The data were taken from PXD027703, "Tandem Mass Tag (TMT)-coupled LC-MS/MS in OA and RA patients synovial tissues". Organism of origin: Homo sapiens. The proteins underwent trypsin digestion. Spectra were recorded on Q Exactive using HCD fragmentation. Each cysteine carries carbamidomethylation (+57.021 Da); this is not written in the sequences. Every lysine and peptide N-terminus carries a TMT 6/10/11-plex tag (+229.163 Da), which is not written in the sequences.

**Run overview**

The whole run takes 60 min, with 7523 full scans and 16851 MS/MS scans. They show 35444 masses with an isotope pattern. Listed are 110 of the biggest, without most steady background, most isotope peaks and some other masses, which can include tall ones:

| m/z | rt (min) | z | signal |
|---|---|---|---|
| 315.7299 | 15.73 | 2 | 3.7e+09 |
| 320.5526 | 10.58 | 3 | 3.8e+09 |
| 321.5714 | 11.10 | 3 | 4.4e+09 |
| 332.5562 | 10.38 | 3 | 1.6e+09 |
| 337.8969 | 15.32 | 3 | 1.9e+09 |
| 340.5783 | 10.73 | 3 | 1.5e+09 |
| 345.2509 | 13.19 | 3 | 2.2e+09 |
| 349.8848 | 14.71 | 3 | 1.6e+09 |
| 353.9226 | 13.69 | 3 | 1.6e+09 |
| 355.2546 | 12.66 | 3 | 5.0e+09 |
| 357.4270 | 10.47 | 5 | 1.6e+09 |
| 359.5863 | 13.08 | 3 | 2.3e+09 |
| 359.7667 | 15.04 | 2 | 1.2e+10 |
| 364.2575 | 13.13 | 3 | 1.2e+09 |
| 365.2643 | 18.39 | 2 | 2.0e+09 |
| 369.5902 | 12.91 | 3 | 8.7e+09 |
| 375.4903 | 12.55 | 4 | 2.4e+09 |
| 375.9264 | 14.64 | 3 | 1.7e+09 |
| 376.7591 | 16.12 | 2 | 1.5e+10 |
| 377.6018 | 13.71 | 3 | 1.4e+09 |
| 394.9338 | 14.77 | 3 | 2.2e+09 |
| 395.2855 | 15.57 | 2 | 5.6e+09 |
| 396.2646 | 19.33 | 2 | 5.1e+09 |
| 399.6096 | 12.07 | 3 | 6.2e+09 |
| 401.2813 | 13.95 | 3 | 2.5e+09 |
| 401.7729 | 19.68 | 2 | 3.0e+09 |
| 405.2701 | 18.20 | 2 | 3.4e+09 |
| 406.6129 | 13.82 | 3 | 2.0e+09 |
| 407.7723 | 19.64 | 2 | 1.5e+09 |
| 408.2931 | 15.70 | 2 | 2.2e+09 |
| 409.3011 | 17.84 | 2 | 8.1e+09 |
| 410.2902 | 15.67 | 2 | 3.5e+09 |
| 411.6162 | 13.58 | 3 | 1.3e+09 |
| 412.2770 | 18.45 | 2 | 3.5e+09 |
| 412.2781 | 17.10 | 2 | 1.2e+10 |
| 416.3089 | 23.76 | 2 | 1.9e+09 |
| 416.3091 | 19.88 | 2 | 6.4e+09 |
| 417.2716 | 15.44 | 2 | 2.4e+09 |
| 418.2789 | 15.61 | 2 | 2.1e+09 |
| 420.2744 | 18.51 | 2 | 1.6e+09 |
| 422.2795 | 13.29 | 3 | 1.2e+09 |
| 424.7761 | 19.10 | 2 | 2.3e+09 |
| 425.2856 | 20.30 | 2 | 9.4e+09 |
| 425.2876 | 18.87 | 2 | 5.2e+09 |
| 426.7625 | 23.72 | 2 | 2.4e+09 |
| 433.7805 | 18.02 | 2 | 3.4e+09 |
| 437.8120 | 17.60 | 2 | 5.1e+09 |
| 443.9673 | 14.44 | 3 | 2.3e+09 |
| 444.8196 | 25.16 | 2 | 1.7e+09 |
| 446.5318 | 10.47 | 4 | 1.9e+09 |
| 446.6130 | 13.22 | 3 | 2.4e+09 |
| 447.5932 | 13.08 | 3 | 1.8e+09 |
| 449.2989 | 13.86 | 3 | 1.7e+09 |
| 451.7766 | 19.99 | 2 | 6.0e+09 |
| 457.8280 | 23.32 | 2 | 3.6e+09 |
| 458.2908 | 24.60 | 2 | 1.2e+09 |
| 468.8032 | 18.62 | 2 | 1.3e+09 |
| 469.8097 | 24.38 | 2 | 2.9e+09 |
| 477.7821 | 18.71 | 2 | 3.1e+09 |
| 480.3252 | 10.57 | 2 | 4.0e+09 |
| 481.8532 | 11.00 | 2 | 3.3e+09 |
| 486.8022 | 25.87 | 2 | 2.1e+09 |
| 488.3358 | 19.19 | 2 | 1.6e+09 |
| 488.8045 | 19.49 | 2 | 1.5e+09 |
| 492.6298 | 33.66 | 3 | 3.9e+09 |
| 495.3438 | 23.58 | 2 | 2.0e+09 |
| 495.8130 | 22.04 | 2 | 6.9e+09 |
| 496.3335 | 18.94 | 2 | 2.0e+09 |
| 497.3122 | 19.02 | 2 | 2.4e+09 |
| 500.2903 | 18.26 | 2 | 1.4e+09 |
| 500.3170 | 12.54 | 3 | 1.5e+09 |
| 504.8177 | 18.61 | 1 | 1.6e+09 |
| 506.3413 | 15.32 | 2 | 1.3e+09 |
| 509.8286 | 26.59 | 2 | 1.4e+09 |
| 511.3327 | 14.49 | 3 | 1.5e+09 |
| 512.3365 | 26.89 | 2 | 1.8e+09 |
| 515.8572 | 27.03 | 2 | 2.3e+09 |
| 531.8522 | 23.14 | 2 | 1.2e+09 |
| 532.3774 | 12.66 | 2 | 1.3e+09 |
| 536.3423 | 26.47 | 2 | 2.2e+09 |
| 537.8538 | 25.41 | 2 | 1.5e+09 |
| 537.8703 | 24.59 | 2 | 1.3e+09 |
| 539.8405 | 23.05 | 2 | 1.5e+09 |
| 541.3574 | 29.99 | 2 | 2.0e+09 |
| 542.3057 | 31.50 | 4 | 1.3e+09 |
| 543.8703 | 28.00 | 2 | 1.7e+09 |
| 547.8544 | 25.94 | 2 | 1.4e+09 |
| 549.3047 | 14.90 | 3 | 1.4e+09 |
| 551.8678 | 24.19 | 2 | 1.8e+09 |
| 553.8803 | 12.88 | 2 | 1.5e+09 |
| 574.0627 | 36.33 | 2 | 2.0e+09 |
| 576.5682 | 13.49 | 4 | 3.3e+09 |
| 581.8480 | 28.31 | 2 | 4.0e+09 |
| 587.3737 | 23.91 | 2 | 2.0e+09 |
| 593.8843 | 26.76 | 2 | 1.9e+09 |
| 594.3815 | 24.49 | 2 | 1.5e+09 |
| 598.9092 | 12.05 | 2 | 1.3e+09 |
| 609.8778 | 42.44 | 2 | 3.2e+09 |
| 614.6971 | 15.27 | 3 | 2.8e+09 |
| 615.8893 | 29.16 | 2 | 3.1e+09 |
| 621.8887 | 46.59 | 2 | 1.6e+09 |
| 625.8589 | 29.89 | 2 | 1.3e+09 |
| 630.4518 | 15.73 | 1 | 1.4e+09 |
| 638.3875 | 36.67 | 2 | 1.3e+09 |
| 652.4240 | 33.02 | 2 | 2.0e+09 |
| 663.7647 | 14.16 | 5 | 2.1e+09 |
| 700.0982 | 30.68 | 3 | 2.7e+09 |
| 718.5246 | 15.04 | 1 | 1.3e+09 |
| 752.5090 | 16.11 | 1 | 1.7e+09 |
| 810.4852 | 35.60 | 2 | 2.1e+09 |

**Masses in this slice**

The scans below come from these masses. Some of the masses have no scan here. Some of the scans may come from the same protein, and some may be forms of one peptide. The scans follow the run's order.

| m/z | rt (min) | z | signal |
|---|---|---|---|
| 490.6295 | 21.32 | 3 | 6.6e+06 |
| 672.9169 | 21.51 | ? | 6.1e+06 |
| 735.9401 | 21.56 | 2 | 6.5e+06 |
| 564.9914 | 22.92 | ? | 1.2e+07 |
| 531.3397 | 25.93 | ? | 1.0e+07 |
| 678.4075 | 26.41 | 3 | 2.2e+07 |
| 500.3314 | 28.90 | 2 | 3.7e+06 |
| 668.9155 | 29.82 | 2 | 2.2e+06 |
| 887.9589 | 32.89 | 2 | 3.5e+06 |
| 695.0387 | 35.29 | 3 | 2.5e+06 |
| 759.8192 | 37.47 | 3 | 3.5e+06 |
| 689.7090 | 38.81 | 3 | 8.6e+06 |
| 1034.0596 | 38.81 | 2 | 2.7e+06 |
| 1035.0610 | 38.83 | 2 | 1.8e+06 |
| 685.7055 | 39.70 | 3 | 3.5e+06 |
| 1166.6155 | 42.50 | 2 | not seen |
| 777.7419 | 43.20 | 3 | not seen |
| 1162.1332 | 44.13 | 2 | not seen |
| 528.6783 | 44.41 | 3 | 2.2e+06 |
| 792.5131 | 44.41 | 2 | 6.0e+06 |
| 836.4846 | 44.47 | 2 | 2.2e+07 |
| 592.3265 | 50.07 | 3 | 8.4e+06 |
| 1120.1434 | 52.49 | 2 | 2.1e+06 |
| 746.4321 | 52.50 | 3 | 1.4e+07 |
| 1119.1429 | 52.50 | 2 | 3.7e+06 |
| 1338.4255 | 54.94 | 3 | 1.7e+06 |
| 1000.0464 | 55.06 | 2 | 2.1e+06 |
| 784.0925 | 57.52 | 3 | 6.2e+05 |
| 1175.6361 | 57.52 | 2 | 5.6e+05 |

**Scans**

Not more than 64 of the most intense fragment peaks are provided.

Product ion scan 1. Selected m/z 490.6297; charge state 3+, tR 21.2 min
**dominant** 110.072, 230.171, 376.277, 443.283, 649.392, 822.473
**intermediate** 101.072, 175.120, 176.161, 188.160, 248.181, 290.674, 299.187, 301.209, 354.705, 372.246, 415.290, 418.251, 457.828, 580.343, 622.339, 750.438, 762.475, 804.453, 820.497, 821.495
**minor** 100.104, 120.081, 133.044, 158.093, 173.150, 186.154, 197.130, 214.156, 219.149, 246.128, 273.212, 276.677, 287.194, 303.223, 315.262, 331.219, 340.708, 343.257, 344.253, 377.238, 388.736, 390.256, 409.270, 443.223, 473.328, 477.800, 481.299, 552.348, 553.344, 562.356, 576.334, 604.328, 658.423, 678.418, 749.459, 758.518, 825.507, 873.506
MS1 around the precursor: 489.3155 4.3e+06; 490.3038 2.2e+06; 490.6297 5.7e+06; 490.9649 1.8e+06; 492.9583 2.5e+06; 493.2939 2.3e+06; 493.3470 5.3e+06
First choice: AAAHQLCLK
Conf.: almost certain
Close rivals: none
Protein: PDZ and LIM domain protein 3 (PDLIM3, Q53GG5)
Peak identities:
101.072 immonium Q
110.072 immonium H
133.044 immonium C(cam)
230.171 tag ion
273.212 a1
290.674 b4++
301.209 b1
344.253 a2
354.705 b5++
372.246 b2
376.277 y1
415.290 a3
443.283 b3
552.348 a4
580.343 b4
649.392 y3
762.475 y4
804.453 b6-NH3
873.506 y5-NH3

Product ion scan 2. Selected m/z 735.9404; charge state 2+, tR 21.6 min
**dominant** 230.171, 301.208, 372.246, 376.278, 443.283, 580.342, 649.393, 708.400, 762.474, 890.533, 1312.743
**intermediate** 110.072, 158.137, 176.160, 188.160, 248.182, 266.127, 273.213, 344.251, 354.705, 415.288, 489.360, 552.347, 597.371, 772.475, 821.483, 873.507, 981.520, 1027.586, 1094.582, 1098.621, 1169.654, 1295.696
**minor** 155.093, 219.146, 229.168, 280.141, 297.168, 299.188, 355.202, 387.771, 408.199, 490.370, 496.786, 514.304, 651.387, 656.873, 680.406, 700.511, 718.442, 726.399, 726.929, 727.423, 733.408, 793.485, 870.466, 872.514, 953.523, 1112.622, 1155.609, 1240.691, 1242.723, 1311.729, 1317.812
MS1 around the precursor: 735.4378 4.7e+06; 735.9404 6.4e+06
First choice: AAAHQLCLK at M+1
Conf.: almost certain
Close rivals: none
Protein: PDZ and LIM domain protein 3 (PDLIM3, Q53GG5)
Peak identities:
110.072 immonium H
230.171 tag ion
266.127 HQ internal
273.213 a1
280.141 AAH internal
301.208 b1
344.251 a2
354.705 b5++
372.246 b2
376.278 y1
408.199 AAHQ internal
415.288 a3
443.283 b3
489.360 y2
514.304 y6++
552.347 a4
580.342 b4
649.393 y3
680.406 a5
708.400 b5
726.929 p-NH3++
762.474 y4
793.485 a6
821.483 b6
873.507 y5-NH3
890.533 y5
953.523 a7
981.520 b7
1027.586 y6
1094.582 b8
1098.621 y7
1169.654 y8

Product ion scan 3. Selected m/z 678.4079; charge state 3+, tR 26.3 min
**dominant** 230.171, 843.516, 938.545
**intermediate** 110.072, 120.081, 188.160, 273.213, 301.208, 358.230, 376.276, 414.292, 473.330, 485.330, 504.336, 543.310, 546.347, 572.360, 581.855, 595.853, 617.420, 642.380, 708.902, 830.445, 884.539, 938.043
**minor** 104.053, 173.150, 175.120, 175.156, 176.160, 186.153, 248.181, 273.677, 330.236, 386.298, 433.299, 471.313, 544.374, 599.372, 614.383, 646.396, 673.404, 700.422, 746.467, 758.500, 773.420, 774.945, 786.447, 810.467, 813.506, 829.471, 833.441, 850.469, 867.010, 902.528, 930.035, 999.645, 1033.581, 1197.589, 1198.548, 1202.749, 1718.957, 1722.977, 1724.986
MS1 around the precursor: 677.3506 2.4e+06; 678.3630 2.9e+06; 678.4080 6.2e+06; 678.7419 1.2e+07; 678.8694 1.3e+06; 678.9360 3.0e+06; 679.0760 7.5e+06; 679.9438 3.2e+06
First choice: ALASTCKPELQK
Conf.: almost certain
Close rivals: none
Protein: Protein Niban 1 (NIBAN1, Q9BZQ8)
Peak identities:
230.171 tag ion
273.213 a1
301.208 b1
376.276 y1
386.298 a2
414.292 b2
485.330 b3
504.336 y2
572.360 b4
595.853 b7++
617.420 y3
673.404 b5
708.902 b9++
746.467 y4
774.945 y9++
810.467 y10++
829.471 b11++
833.441 b6
843.516 y5
867.010 y11++
Likely interfering peptide: QLQTLAPK, charge 2, m/z 678.94; its peaks: b2 471.313, y2 473.330, b3 599.372, b4 700.422, y5 758.500, b5 813.506, b6 884.539, y7 999.645

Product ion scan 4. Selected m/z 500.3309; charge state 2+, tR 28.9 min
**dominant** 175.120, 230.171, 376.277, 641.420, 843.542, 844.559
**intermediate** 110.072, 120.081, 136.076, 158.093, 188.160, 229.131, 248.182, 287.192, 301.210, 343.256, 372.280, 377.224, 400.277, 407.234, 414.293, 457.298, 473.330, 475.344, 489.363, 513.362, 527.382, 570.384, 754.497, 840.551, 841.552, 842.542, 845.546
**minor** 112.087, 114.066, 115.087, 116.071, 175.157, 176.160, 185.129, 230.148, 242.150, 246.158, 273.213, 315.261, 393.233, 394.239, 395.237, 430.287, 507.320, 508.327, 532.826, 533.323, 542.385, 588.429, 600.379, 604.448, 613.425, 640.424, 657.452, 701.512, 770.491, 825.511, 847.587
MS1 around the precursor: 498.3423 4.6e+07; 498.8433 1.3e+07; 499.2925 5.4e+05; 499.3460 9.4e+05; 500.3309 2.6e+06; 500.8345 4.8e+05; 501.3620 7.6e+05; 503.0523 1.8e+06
First choice: GIGLAIAR
Conf.: almost certain
Close rivals: none
Protein: Carbonyl reductase [NADPH] 3 (CBR3, O75828)
Peak identities:
112.087 immonium R-NH3
158.093 y1-NH3
175.120 y1
229.131 y2-NH3
230.171 tag ion
242.150 GLA internal
246.158 y2
287.192 b1
372.280 a2
400.277 b2
457.298 b3
542.385 a4
570.384 b4
600.379 y6
613.425 a5
641.420 b5
754.497 b6

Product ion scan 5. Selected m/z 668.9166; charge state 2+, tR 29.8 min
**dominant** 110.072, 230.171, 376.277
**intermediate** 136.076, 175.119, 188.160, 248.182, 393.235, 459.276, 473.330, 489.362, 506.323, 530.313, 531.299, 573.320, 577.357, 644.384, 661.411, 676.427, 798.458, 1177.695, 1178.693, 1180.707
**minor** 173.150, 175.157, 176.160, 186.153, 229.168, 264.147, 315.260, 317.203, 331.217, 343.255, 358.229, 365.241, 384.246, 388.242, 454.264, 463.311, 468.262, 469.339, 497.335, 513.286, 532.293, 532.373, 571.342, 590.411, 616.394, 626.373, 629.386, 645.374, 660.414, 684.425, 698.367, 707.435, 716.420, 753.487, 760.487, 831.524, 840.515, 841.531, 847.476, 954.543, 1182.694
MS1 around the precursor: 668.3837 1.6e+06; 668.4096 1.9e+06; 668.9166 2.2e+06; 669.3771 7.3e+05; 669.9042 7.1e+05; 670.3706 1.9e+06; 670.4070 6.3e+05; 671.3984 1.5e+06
First choice: YLAVPTSK
Conf.: almost certain
Close rivals: none
Protein: Vascular endothelial growth factor receptor 1 (FLT1, P17948)
Peak identities:
136.076 immonium Y
230.171 tag ion
365.241 a1
376.277 y1
393.235 b1
463.311 y2
506.323 b2
577.357 b3
644.384 y4-NH3
661.411 y4
676.427 b4
760.487 y5
831.524 y6

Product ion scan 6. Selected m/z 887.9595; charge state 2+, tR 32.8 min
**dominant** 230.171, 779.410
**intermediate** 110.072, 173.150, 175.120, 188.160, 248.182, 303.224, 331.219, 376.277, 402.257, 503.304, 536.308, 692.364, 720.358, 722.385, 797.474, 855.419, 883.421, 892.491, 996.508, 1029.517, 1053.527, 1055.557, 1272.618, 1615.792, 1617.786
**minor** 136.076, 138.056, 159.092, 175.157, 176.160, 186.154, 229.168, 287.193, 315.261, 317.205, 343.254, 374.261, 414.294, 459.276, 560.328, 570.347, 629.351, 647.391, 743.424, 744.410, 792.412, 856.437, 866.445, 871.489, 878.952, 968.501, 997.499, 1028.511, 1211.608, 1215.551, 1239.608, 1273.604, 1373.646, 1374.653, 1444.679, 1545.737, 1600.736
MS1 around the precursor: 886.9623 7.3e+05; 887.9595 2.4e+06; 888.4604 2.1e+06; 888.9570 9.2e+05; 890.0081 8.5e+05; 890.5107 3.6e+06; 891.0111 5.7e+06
First choice: TATGCYIGWCK
Conf.: almost certain
Close rivals: none
Protein: MICOS complex subunit MIC27 (APOOL, Q6UXV4)
Peak identities:
136.076 immonium Y
159.092 immonium W
230.171 tag ion
303.224 a1
331.219 b1
374.261 a2
376.277 y1
402.257 b2
503.304 b3
536.308 y2
560.328 b4
692.364 a5
720.358 b5
722.385 y3
779.410 y4
878.952 p-H2O++
883.421 b6
892.491 y5
996.508 b7
1053.527 b8
1055.557 y6
1211.608 a9
1239.608 b9
1272.618 y8

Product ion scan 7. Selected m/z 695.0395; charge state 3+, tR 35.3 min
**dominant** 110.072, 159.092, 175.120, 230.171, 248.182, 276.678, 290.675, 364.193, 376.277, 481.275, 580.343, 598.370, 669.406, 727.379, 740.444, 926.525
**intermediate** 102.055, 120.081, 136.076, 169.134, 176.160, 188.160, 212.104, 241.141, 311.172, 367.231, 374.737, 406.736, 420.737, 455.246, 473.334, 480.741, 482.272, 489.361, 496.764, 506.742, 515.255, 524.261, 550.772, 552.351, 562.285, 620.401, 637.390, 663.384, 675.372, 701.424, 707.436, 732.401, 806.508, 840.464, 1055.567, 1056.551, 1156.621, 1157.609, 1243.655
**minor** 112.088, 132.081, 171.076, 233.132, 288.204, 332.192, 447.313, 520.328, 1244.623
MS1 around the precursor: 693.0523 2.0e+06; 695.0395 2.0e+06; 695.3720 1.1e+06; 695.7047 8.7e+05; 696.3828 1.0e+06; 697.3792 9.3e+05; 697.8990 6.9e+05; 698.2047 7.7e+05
First choice: HNVM[Oxidation]ISTEWAAPNVLR
Conf.: almost certain
Close rivals: none
Protein: Methanethiol oxidase (SELENBP1, Q13228)
Peak identities:
102.055 immonium E
110.072 immonium H
112.088 immonium R-NH3
159.092 immonium W
175.120 y1
212.104 PN internal
230.171 tag ion
241.141 b2++
288.204 y2
290.675 b3++
311.172 PNV internal
364.193 b4++
367.231 b1
420.737 b5++
455.246 b6-H2O++
481.275 b2
552.351 a3
580.343 b3
598.370 y5
663.384 b4-CH4SO
669.406 y6
727.379 b4
740.444 y7
840.464 b5
926.525 y8
1055.567 y9
1156.621 y10
1243.655 y11

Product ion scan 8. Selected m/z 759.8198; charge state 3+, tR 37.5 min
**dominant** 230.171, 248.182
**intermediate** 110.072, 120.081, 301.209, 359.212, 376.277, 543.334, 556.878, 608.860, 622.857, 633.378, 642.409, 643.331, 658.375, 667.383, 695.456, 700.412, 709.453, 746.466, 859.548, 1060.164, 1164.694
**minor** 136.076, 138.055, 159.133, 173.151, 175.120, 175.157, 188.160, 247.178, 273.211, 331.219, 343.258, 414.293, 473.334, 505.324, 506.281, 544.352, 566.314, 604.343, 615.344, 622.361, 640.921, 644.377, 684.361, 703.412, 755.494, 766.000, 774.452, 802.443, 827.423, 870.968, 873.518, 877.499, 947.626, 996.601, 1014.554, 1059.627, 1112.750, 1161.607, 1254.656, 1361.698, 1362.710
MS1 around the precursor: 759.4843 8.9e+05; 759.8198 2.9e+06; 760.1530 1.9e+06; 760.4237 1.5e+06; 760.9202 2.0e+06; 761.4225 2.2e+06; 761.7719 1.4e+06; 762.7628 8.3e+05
First choice: ALEVIKPAHILQEK at M+1
Conf.: almost certain
Close rivals: none
Protein: Eukaryotic translation initiation factor 3 subunit A (EIF3A, Q14152)
Peak identities:
110.072 immonium H
230.171 tag ion
273.211 a1
301.209 b1
376.277 y1
414.293 b2
505.324 y2
543.334 b3
556.878 b6++
633.378 y3
640.921 b8++
642.409 b4
709.453 b9++
746.466 y4
755.494 b5
766.000 b10++
859.548 y5
996.601 y6
1112.750 b6
1164.694 y8

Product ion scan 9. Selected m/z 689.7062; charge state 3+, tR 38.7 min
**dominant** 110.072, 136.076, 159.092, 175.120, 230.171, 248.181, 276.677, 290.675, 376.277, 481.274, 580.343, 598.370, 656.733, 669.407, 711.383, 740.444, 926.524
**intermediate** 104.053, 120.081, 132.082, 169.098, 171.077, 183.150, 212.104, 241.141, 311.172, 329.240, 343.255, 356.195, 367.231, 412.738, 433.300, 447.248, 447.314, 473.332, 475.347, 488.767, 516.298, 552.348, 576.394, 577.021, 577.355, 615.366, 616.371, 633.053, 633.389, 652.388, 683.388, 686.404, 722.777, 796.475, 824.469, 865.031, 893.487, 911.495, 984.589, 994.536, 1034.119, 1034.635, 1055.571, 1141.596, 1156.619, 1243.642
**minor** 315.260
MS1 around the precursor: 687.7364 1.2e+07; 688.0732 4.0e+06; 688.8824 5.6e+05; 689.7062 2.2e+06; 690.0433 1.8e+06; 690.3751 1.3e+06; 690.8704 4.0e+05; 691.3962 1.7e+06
Compared with scan 7, the neutral mass is about 16.00 Da lighter. Shared peaks include that scan's y1, y5, y6, y7, y8, y9, y10 and y11. Shifted by that mass, divided by the ion's charge: that scan's b4 to 711.383, b4++ to 356.195, b5 to 824.469, b5++ to 412.738.
First choice: HNVMISTEWAAPNVLR
Conf.: almost certain
Close rivals: none
Protein: Methanethiol oxidase (SELENBP1, Q13228)
Peak identities:
104.053 immonium M
110.072 immonium H
159.092 immonium W
169.098 AP internal
175.120 y1
212.104 PN internal
230.171 tag ion
241.141 b2++
290.675 b3++
311.172 PNV internal
356.195 b4++
367.231 b1
412.738 b5++
447.248 b6-H2O++
481.274 b2
552.348 a3
580.343 b3
598.370 y5
669.407 y6
683.388 a4
711.383 b4
740.444 y7
796.475 a5
824.469 b5
893.487 b6-H2O
911.495 b6
926.524 y8
994.536 b7-H2O
1055.571 y9
1141.596 b8
1156.619 y10
1243.642 y11

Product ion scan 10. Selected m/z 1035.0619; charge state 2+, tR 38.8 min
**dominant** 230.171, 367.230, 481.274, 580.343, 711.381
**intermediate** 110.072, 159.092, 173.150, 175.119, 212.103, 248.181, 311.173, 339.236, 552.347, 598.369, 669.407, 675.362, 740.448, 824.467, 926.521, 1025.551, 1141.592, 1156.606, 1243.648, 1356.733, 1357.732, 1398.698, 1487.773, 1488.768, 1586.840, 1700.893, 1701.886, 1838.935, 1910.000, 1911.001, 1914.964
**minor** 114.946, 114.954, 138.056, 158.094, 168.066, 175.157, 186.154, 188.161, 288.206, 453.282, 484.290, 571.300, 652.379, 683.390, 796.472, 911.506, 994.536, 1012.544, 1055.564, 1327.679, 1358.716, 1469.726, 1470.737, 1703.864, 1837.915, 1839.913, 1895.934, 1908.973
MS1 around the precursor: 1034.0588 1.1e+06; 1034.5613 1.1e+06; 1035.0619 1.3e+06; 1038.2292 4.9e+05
First choice: HNVMISTEWAAPNVLR at M+2
Conf.: almost certain
Close rivals: none
Protein: Methanethiol oxidase (SELENBP1, Q13228)
Peak identities:
110.072 immonium H
158.094 y1-NH3
159.092 immonium W
175.119 y1
212.103 PN internal
230.171 tag ion
288.206 y2
311.173 PNV internal
339.236 a1
367.230 b1
453.282 a2
481.274 b2
484.290 y4-NH3
552.347 a3
571.300 b8++
580.343 b3
598.369 y5
652.379 y6-NH3
669.407 y6
683.390 a4
711.381 b4
740.448 y7
796.472 a5
824.467 b5
911.506 b6
926.521 y8
994.536 b7-H2O
1012.544 b7
1025.551 p-NH3++
1055.564 y9
1141.592 b8
1156.606 y10
1243.648 y11
1327.679 b9
1356.733 y12
1357.732 y12 iso1
1398.698 b10
1470.737 y13-NH3
1487.773 y13
1488.768 y13 iso1
1586.840 y14
1700.893 y15
1701.886 y15 iso1

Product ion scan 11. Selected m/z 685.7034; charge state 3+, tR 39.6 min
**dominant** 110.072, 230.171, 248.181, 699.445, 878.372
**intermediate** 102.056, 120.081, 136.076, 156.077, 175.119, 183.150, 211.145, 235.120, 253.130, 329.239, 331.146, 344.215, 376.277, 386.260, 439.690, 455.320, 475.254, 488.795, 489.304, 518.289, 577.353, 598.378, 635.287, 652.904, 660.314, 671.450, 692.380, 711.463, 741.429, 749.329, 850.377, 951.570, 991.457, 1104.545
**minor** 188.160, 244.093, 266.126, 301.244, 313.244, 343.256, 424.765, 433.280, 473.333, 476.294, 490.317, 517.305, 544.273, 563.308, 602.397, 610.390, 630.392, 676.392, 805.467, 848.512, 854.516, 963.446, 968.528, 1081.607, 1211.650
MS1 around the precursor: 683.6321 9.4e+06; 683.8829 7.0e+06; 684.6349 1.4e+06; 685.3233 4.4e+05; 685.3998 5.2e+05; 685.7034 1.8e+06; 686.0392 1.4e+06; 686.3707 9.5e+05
First choice: NMCNELLPIMKPH
Conf.: almost certain
Close rivals: none
Protein: Carbonyl reductase [NADPH] 3 (CBR3, O75828)
Peak identities:
102.056 immonium E
110.072 immonium H
156.077 y1
230.171 tag ion
235.120 y2-H2O
253.130 y2
344.215 b1
475.254 b2
610.390 y3
635.287 b3
699.445 PIMK internal
741.429 y4
749.329 b4
850.377 a5
854.516 y5
878.372 b5
951.570 y6
991.457 b6
1104.545 b7

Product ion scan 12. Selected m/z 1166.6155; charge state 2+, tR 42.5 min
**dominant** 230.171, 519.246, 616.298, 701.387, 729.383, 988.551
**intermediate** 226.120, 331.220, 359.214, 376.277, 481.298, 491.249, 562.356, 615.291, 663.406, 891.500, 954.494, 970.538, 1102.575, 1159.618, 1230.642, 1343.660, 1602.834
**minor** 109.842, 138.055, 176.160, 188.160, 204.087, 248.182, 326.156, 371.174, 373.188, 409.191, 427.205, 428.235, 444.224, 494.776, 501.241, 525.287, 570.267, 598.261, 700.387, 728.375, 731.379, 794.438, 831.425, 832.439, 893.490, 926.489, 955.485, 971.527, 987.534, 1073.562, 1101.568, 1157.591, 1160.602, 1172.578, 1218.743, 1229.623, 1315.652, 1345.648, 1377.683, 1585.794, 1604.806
First choice: ECPIPQFAGNPPMTWK at M+1
Conf.: almost certain
Close rivals: none
Protein: NADPH oxidase 2 (CYBB, P04839)
Peak identities:
226.120 PQ internal
230.171 tag ion
326.156 PPM internal
331.220 a1
359.214 b1
371.174 CPI internal
373.188 PQF internal
376.277 y1
427.205 PPMT internal
444.224 PQFA internal
491.249 a2
519.246 b2
562.356 y2
615.291 PQFAGN internal
616.298 b3
663.406 y3
701.387 a4
729.383 b4
794.438 y4
891.500 y5
954.494 b6
970.538 y6-H2O
971.527 y6-NH3
988.551 y6
1073.562 a7
1101.568 b7
1102.575 b7 iso1
1157.591 p-NH3++
1159.618 y8
1229.623 b9
1230.642 y9
1343.660 b10
1585.794 y12-NH3
1602.834 y12

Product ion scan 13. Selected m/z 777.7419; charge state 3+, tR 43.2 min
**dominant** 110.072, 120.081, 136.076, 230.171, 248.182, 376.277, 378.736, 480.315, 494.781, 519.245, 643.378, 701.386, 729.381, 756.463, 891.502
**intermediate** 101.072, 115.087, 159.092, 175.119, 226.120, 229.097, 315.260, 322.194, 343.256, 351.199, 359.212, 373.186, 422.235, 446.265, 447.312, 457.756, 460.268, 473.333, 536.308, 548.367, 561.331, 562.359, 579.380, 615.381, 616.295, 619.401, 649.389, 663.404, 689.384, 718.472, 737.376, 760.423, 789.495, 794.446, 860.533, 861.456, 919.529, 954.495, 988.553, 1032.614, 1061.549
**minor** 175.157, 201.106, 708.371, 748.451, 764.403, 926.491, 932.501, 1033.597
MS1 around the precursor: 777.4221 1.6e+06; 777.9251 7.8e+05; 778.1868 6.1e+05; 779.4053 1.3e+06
First choice: ECPIPQFAGNPPMTWK
Conf.: almost certain
Close rivals: none
Protein: NADPH oxidase 2 (CYBB, P04839)
Peak identities:
101.072 immonium Q
120.081 immonium F
159.092 immonium W
230.171 tag ion
359.212 b1
373.186 PQF internal
376.277 y1
494.781 y6++
519.245 b2
562.359 y2
616.295 b3
663.404 y3
701.386 a4
729.381 b4
794.446 y4
891.502 y5
954.495 b6
988.553 y6

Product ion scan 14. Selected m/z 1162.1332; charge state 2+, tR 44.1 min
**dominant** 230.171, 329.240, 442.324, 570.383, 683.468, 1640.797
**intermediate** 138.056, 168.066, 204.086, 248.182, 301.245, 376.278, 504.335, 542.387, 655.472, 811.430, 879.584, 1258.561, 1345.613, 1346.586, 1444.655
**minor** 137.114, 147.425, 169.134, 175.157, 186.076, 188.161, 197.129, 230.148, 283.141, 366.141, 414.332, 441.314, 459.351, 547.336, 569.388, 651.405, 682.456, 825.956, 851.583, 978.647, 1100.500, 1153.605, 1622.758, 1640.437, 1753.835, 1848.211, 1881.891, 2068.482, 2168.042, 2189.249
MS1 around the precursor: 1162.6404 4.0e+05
First choice: VLQLPVVSGTCECFQK
Conf.: almost certain
Close rivals: none
Protein: Perilipin-1 (PLIN1, O60240)
Peak identities:
169.134 PV-CO internal
197.129 PV internal
230.171 tag ion
301.245 a1
329.240 b1
376.278 y1
414.332 a2
442.324 b2
504.335 y2
542.387 a3
570.383 b3
651.405 y3
655.472 a4
683.468 b4
811.430 y4
879.584 b6
978.647 b7
1100.500 y6
1153.605 p-NH3++
1258.561 y8
1345.613 y9
1444.655 y10
1622.758 y12-H2O
1640.797 y12

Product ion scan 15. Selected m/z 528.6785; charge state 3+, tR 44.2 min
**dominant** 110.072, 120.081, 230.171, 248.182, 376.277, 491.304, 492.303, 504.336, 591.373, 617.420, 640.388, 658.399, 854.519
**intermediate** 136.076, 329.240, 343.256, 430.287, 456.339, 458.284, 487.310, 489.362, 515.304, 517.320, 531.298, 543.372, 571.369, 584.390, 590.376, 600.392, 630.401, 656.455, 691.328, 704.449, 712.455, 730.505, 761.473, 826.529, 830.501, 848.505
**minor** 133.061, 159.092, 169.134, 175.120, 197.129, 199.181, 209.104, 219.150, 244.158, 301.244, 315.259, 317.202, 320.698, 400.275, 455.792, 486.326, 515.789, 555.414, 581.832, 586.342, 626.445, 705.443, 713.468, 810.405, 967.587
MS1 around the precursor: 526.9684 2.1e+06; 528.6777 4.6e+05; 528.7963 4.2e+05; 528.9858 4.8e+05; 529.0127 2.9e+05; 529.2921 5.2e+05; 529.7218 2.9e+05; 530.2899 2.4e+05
First choice: IDISPVLLQK
Conf.: almost certain
Close rivals: none
Protein: Double-strand break repair protein MRE11 (MRE11, P49959)
Peak identities:
230.171 tag ion
244.158 y2-NH3++
315.259 a1
343.256 b1
376.277 y1
430.287 a2
458.284 b2
486.326 y2-H2O
487.310 y2-NH3
504.336 y2
543.372 a3
571.369 b3
600.392 y3-NH3
617.420 y3
630.401 a4
640.388 b4-H2O
658.399 b4
730.505 y4
826.529 a6
854.519 b6

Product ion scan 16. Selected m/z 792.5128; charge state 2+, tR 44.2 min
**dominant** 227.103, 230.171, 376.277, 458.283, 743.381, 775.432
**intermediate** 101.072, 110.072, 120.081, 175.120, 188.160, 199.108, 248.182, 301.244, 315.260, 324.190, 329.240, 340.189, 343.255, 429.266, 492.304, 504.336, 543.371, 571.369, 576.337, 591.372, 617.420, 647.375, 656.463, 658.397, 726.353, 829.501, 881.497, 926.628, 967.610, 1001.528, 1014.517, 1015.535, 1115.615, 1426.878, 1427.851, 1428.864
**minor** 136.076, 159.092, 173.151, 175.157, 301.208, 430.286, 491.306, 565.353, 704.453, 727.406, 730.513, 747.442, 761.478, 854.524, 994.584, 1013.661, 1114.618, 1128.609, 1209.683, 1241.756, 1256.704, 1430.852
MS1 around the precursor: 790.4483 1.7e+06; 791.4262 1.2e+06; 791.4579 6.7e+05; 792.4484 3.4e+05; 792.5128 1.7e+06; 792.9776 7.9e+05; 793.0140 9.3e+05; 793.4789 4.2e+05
The same neutral mass as scan 15, at another charge and at about the same time. The peaks in common include that scan's b2, b3, b4, b6, y1, y2, y3 and y4.
First choice: IDISPVLLQK
Conf.: almost certain
Close rivals: none
Protein: Double-strand break repair protein MRE11 (MRE11, P49959)
Peak identities:
101.072 immonium Q
230.171 tag ion
315.260 a1
343.255 b1
376.277 y1
430.286 a2
458.283 b2
504.336 y2
543.371 a3
571.369 b3
617.420 y3
658.397 b4
730.513 y4
854.524 b6
926.628 y6
967.610 b7
1013.661 y7
1241.756 y9

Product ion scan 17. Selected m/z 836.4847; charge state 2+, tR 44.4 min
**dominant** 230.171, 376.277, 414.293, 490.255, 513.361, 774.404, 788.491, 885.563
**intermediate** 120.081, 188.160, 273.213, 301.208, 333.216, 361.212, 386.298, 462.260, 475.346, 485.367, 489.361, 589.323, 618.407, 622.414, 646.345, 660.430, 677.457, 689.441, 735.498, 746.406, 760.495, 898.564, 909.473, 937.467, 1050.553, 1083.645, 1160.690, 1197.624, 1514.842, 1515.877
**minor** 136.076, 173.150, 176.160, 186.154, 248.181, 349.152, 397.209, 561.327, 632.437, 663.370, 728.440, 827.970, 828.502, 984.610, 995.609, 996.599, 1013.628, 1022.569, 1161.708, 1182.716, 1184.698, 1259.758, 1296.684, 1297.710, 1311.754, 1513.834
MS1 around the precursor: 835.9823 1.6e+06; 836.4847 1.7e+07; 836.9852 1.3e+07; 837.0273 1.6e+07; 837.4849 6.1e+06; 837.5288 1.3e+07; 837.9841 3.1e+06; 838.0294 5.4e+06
First choice: MEVGQYIFVK
Conf.: almost certain
Close rivals: none
Protein: NADPH oxidase 2 (CYBB, P04839)
Peak identities:
120.081 immonium F
136.076 immonium Y
230.171 tag ion
333.216 a1
349.152 GQY internal
361.212 b1
376.277 y1
462.260 a2
475.346 y2
490.255 b2
561.327 a3
589.323 b3
622.414 y3
646.345 b4
735.498 y4
746.406 a5
774.404 b5
827.970 p-NH3++
898.564 y5
909.473 a6
937.467 b6
1050.553 b7
1083.645 y7
1182.716 y8
1197.624 b8
1296.684 b9
1311.754 y9
Likely interfering peptide: ALVFQPVAELK, charge 2, m/z 837.03; its peaks: b2 414.293, y2 489.361, b3 513.361, y3 618.407, b4 660.430, y4 689.441, b5 788.491, y6 885.563, b7 984.610, y7 1013.628, y8 1160.690, b9 1184.698, y9 1259.758

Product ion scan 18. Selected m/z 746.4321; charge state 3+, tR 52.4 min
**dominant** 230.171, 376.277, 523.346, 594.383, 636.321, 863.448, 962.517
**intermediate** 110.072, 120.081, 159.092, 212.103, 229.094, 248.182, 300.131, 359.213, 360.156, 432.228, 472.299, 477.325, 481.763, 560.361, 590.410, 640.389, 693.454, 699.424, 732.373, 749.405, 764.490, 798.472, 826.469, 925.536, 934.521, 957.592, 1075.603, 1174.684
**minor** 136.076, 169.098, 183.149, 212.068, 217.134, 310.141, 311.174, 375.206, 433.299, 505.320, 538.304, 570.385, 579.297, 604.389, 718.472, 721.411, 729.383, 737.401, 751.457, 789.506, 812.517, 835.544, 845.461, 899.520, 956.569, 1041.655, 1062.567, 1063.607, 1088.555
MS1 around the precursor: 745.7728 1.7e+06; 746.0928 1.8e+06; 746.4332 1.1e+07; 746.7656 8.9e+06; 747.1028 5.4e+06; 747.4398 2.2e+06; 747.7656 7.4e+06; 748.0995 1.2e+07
First choice: EYGGLNVLVNNAAVAFK
Conf.: almost certain
Close rivals: none
Protein: Carbonyl reductase [NADPH] 3 (CBR3, O75828)
Peak identities:
120.081 immonium F
136.076 immonium Y
229.094 NN internal
230.171 tag ion
300.131 NNA internal
359.213 b1
376.277 y1
523.346 y2
579.297 b3
594.383 y3
636.321 b4
693.454 y4
721.411 a5
749.405 b5
764.490 y5
863.448 b6
934.521 a7
962.517 b7
1063.607 y8
1075.603 b8

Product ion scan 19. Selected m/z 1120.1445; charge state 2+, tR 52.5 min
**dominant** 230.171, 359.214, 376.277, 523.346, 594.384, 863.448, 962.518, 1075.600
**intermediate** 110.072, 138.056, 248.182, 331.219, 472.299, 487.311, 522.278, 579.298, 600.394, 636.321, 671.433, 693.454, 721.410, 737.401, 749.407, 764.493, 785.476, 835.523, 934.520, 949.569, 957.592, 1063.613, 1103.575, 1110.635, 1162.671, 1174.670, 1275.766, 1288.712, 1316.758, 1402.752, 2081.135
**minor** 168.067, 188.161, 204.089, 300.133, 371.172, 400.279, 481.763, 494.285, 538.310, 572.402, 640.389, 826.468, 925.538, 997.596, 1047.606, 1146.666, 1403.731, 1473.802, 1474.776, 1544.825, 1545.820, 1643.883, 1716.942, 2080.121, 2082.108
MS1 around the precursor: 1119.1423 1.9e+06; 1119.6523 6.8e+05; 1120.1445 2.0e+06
First choice: EYGGLNVLVNNAAVAFK at M+2
Conf.: almost certain
Close rivals: none
Protein: Carbonyl reductase [NADPH] 3 (CBR3, O75828)
Peak identities:
230.171 tag ion
300.133 NNA internal
331.219 a1
359.214 b1
376.277 y1
494.285 a2
522.278 b2
523.346 y2
579.298 b3
594.384 y3
636.321 b4
693.454 y4
721.410 a5
749.407 b5
764.493 y5
835.523 y6
863.448 b6
934.520 a7
949.569 y7
962.518 b7
1047.606 a8
1063.613 y8
1075.600 b8
1110.635 p-NH3++
1162.671 y9
1174.670 b9
1275.766 y10
1288.712 b10
1402.752 b11
1473.802 b12
1544.825 b13
1545.820 b13 iso1

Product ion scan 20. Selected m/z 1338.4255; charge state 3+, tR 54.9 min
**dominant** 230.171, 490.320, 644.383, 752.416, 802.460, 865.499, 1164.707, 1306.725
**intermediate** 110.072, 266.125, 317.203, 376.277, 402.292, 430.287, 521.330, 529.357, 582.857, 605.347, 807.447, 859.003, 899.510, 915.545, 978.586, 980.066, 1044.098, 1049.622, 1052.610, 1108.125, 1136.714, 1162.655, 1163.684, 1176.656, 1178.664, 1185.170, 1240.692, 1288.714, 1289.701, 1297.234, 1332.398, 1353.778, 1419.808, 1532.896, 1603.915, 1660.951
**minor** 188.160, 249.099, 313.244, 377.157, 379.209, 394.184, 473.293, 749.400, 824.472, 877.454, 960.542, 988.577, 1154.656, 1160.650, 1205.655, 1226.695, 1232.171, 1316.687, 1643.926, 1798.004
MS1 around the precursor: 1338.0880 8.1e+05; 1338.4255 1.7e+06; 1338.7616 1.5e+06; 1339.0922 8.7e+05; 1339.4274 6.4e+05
First choice: SIVDYKPNLDLLEQQHQLIQEALIFDNK at M+1
Conf.: almost certain
Close rivals: none
Protein: Alpha-actinin-4 (ACTN4, O43707)
Peak identities:
110.072 immonium H
230.171 tag ion
266.125 QH internal
317.203 b1
376.277 y1
379.209 HQL internal
394.184 QQH internal
402.292 a2
430.287 b2
473.293 y2-NH3
490.320 y2
521.330 YK internal
529.357 b3
582.857 b6++
605.347 y3
644.383 b4
752.416 y4
802.460 b10++
807.447 b5
859.003 b11++
865.499 y5
899.510 y13++
915.545 b12++
978.586 y6
980.066 b13++
1044.098 b14++
1049.622 y7
1108.125 b15++
1136.714 a6
1160.650 y8-H2O
1164.707 b6
1176.656 b16++
1178.664 y8
1232.171 b17-NH3++
1240.692 b17++
1288.714 y9-H2O
1289.701 y9-NH3
1297.234 b18++
1306.725 y9
1353.778 b19++
1419.808 y10
1532.896 y11
1603.915 b10
1643.926 y12-NH3
1660.951 y12
1798.004 y13

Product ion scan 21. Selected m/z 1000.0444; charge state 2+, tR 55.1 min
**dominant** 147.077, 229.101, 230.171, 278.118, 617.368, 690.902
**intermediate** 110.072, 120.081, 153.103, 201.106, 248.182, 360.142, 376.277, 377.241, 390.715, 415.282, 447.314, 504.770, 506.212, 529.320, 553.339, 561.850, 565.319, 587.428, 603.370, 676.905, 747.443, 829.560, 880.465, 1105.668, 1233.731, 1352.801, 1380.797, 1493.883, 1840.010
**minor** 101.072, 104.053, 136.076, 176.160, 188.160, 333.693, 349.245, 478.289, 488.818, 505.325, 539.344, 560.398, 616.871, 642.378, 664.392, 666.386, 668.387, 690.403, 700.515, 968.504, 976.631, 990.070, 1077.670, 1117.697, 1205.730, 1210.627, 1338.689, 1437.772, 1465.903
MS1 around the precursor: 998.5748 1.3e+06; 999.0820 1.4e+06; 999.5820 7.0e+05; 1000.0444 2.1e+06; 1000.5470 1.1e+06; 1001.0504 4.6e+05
First choice: KIEFEQFLPMMQ
Conf.: almost certain
Close rivals: none
Protein: Myosin light chain 1/3, skeletal muscle isoform (MYL1, P05976)
Peak identities:
101.072 immonium Q
104.053 immonium M
120.081 immonium F
147.077 y1
201.106 PM-CO internal
229.101 PM internal
230.171 tag ion
278.118 y2
360.142 PMM internal
506.212 y4
587.428 b1
617.368 b6++
690.902 b7++
700.515 b2
747.443 b8++
829.560 b3
976.631 b4
1077.670 a5
1105.668 b5
1205.730 a6
1233.731 b6
1352.801 a7
1380.797 b7
1493.883 b8

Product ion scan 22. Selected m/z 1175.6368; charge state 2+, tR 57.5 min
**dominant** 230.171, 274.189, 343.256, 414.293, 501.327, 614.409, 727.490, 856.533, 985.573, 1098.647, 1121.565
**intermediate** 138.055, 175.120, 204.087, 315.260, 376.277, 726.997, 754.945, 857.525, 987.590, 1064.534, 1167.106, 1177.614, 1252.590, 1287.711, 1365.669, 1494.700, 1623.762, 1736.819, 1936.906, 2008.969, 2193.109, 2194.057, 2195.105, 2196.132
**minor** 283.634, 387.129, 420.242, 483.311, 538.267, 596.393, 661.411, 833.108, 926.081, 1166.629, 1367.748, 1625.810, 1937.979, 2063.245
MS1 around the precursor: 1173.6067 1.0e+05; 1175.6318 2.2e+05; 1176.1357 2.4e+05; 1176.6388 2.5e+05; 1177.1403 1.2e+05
First choice: LASILEELMGPVSSGFSEVR
Conf.: almost certain
Close rivals: none
Protein: Protein Niban 1 (NIBAN1, Q9BZQ8)
Peak identities:
175.120 y1
230.171 tag ion
274.189 y2
315.260 a1
343.256 b1
414.293 b2
483.311 b3-H2O
501.327 b3
596.393 b4-H2O
614.409 b4
727.490 b5
856.533 b6
985.573 b7
1064.534 y10
1098.647 b8
1121.565 y11
1166.629 p-H2O++
1167.106 p-NH3++
1252.590 y12
1365.669 y13
1494.700 y14
1623.762 y15
1736.819 y16

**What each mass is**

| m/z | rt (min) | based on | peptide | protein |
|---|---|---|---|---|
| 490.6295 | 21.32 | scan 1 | AAAHQLCLK | PDLIM3 |
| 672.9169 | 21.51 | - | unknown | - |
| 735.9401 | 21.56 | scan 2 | AAAHQLCLK at M+1 | PDLIM3 |
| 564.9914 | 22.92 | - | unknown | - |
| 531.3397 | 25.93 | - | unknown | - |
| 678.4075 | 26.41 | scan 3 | ALASTCKPELQK | NIBAN1 |
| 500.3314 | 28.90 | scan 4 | GIGLAIAR | CBR3 |
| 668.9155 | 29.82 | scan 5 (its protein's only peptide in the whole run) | YLAVPTSK | FLT1 (rests on one peptide) |
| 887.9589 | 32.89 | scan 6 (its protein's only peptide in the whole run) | TATGCYIGWCK | APOOL (rests on one peptide) |
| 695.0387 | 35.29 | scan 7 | HNVM[Oxidation]ISTEWAAPNVLR | SELENBP1 |
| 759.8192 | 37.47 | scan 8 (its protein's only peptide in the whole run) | ALEVIKPAHILQEK at M+1 | EIF3A (rests on one peptide) |
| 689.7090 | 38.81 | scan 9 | HNVMISTEWAAPNVLR | SELENBP1 |
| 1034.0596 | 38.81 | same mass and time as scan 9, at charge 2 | HNVMISTEWAAPNVLR | SELENBP1 |
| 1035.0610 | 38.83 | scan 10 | HNVMISTEWAAPNVLR at M+2 | SELENBP1 |
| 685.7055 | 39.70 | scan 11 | NMCNELLPIMKPH | CBR3 |
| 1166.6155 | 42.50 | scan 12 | ECPIPQFAGNPPMTWK at M+1 | CYBB |
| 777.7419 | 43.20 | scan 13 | ECPIPQFAGNPPMTWK | CYBB |
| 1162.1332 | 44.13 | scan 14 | VLQLPVVSGTCECFQK | PLIN1 |
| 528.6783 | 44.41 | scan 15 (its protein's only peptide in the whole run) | IDISPVLLQK | MRE11 (rests on one peptide) |
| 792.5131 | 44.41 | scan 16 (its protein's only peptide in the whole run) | IDISPVLLQK | MRE11 (rests on one peptide) |
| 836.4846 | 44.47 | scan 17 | MEVGQYIFVK | CYBB |
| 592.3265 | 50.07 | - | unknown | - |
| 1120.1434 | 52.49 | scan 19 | EYGGLNVLVNNAAVAFK at M+2 | CBR3 |
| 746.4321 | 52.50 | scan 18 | EYGGLNVLVNNAAVAFK | CBR3 |
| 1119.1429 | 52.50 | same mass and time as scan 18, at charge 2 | EYGGLNVLVNNAAVAFK | CBR3 |
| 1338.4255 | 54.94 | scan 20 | SIVDYKPNLDLLEQQHQLIQEALIFDNK at M+1 | ACTN4 |
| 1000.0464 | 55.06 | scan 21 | KIEFEQFLPMMQ | MYL1 |
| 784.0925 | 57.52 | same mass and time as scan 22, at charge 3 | LASILEELMGPVSSGFSEVR | NIBAN1 |
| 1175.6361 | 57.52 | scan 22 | LASILEELMGPVSSGFSEVR | NIBAN1 |

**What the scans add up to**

- Scans 3 and 22: 2 peptides of Protein Niban 1 (NIBAN1, Q9BZQ8). These scans cover residues 347-366 and 511-522 of its 928 residues.
- Scans 4, 11, 18 and 19: 3 peptides of Carbonyl reductase [NADPH] 3 (CBR3, O75828). These scans cover residues 16-23, 80-96 and 120-132 of its 277 residues.
- Scans 12, 13 and 17: 2 peptides of NADPH oxidase 2 (CYBB, P04839). These scans cover residues 256-271 and 319-328 of its 570 residues.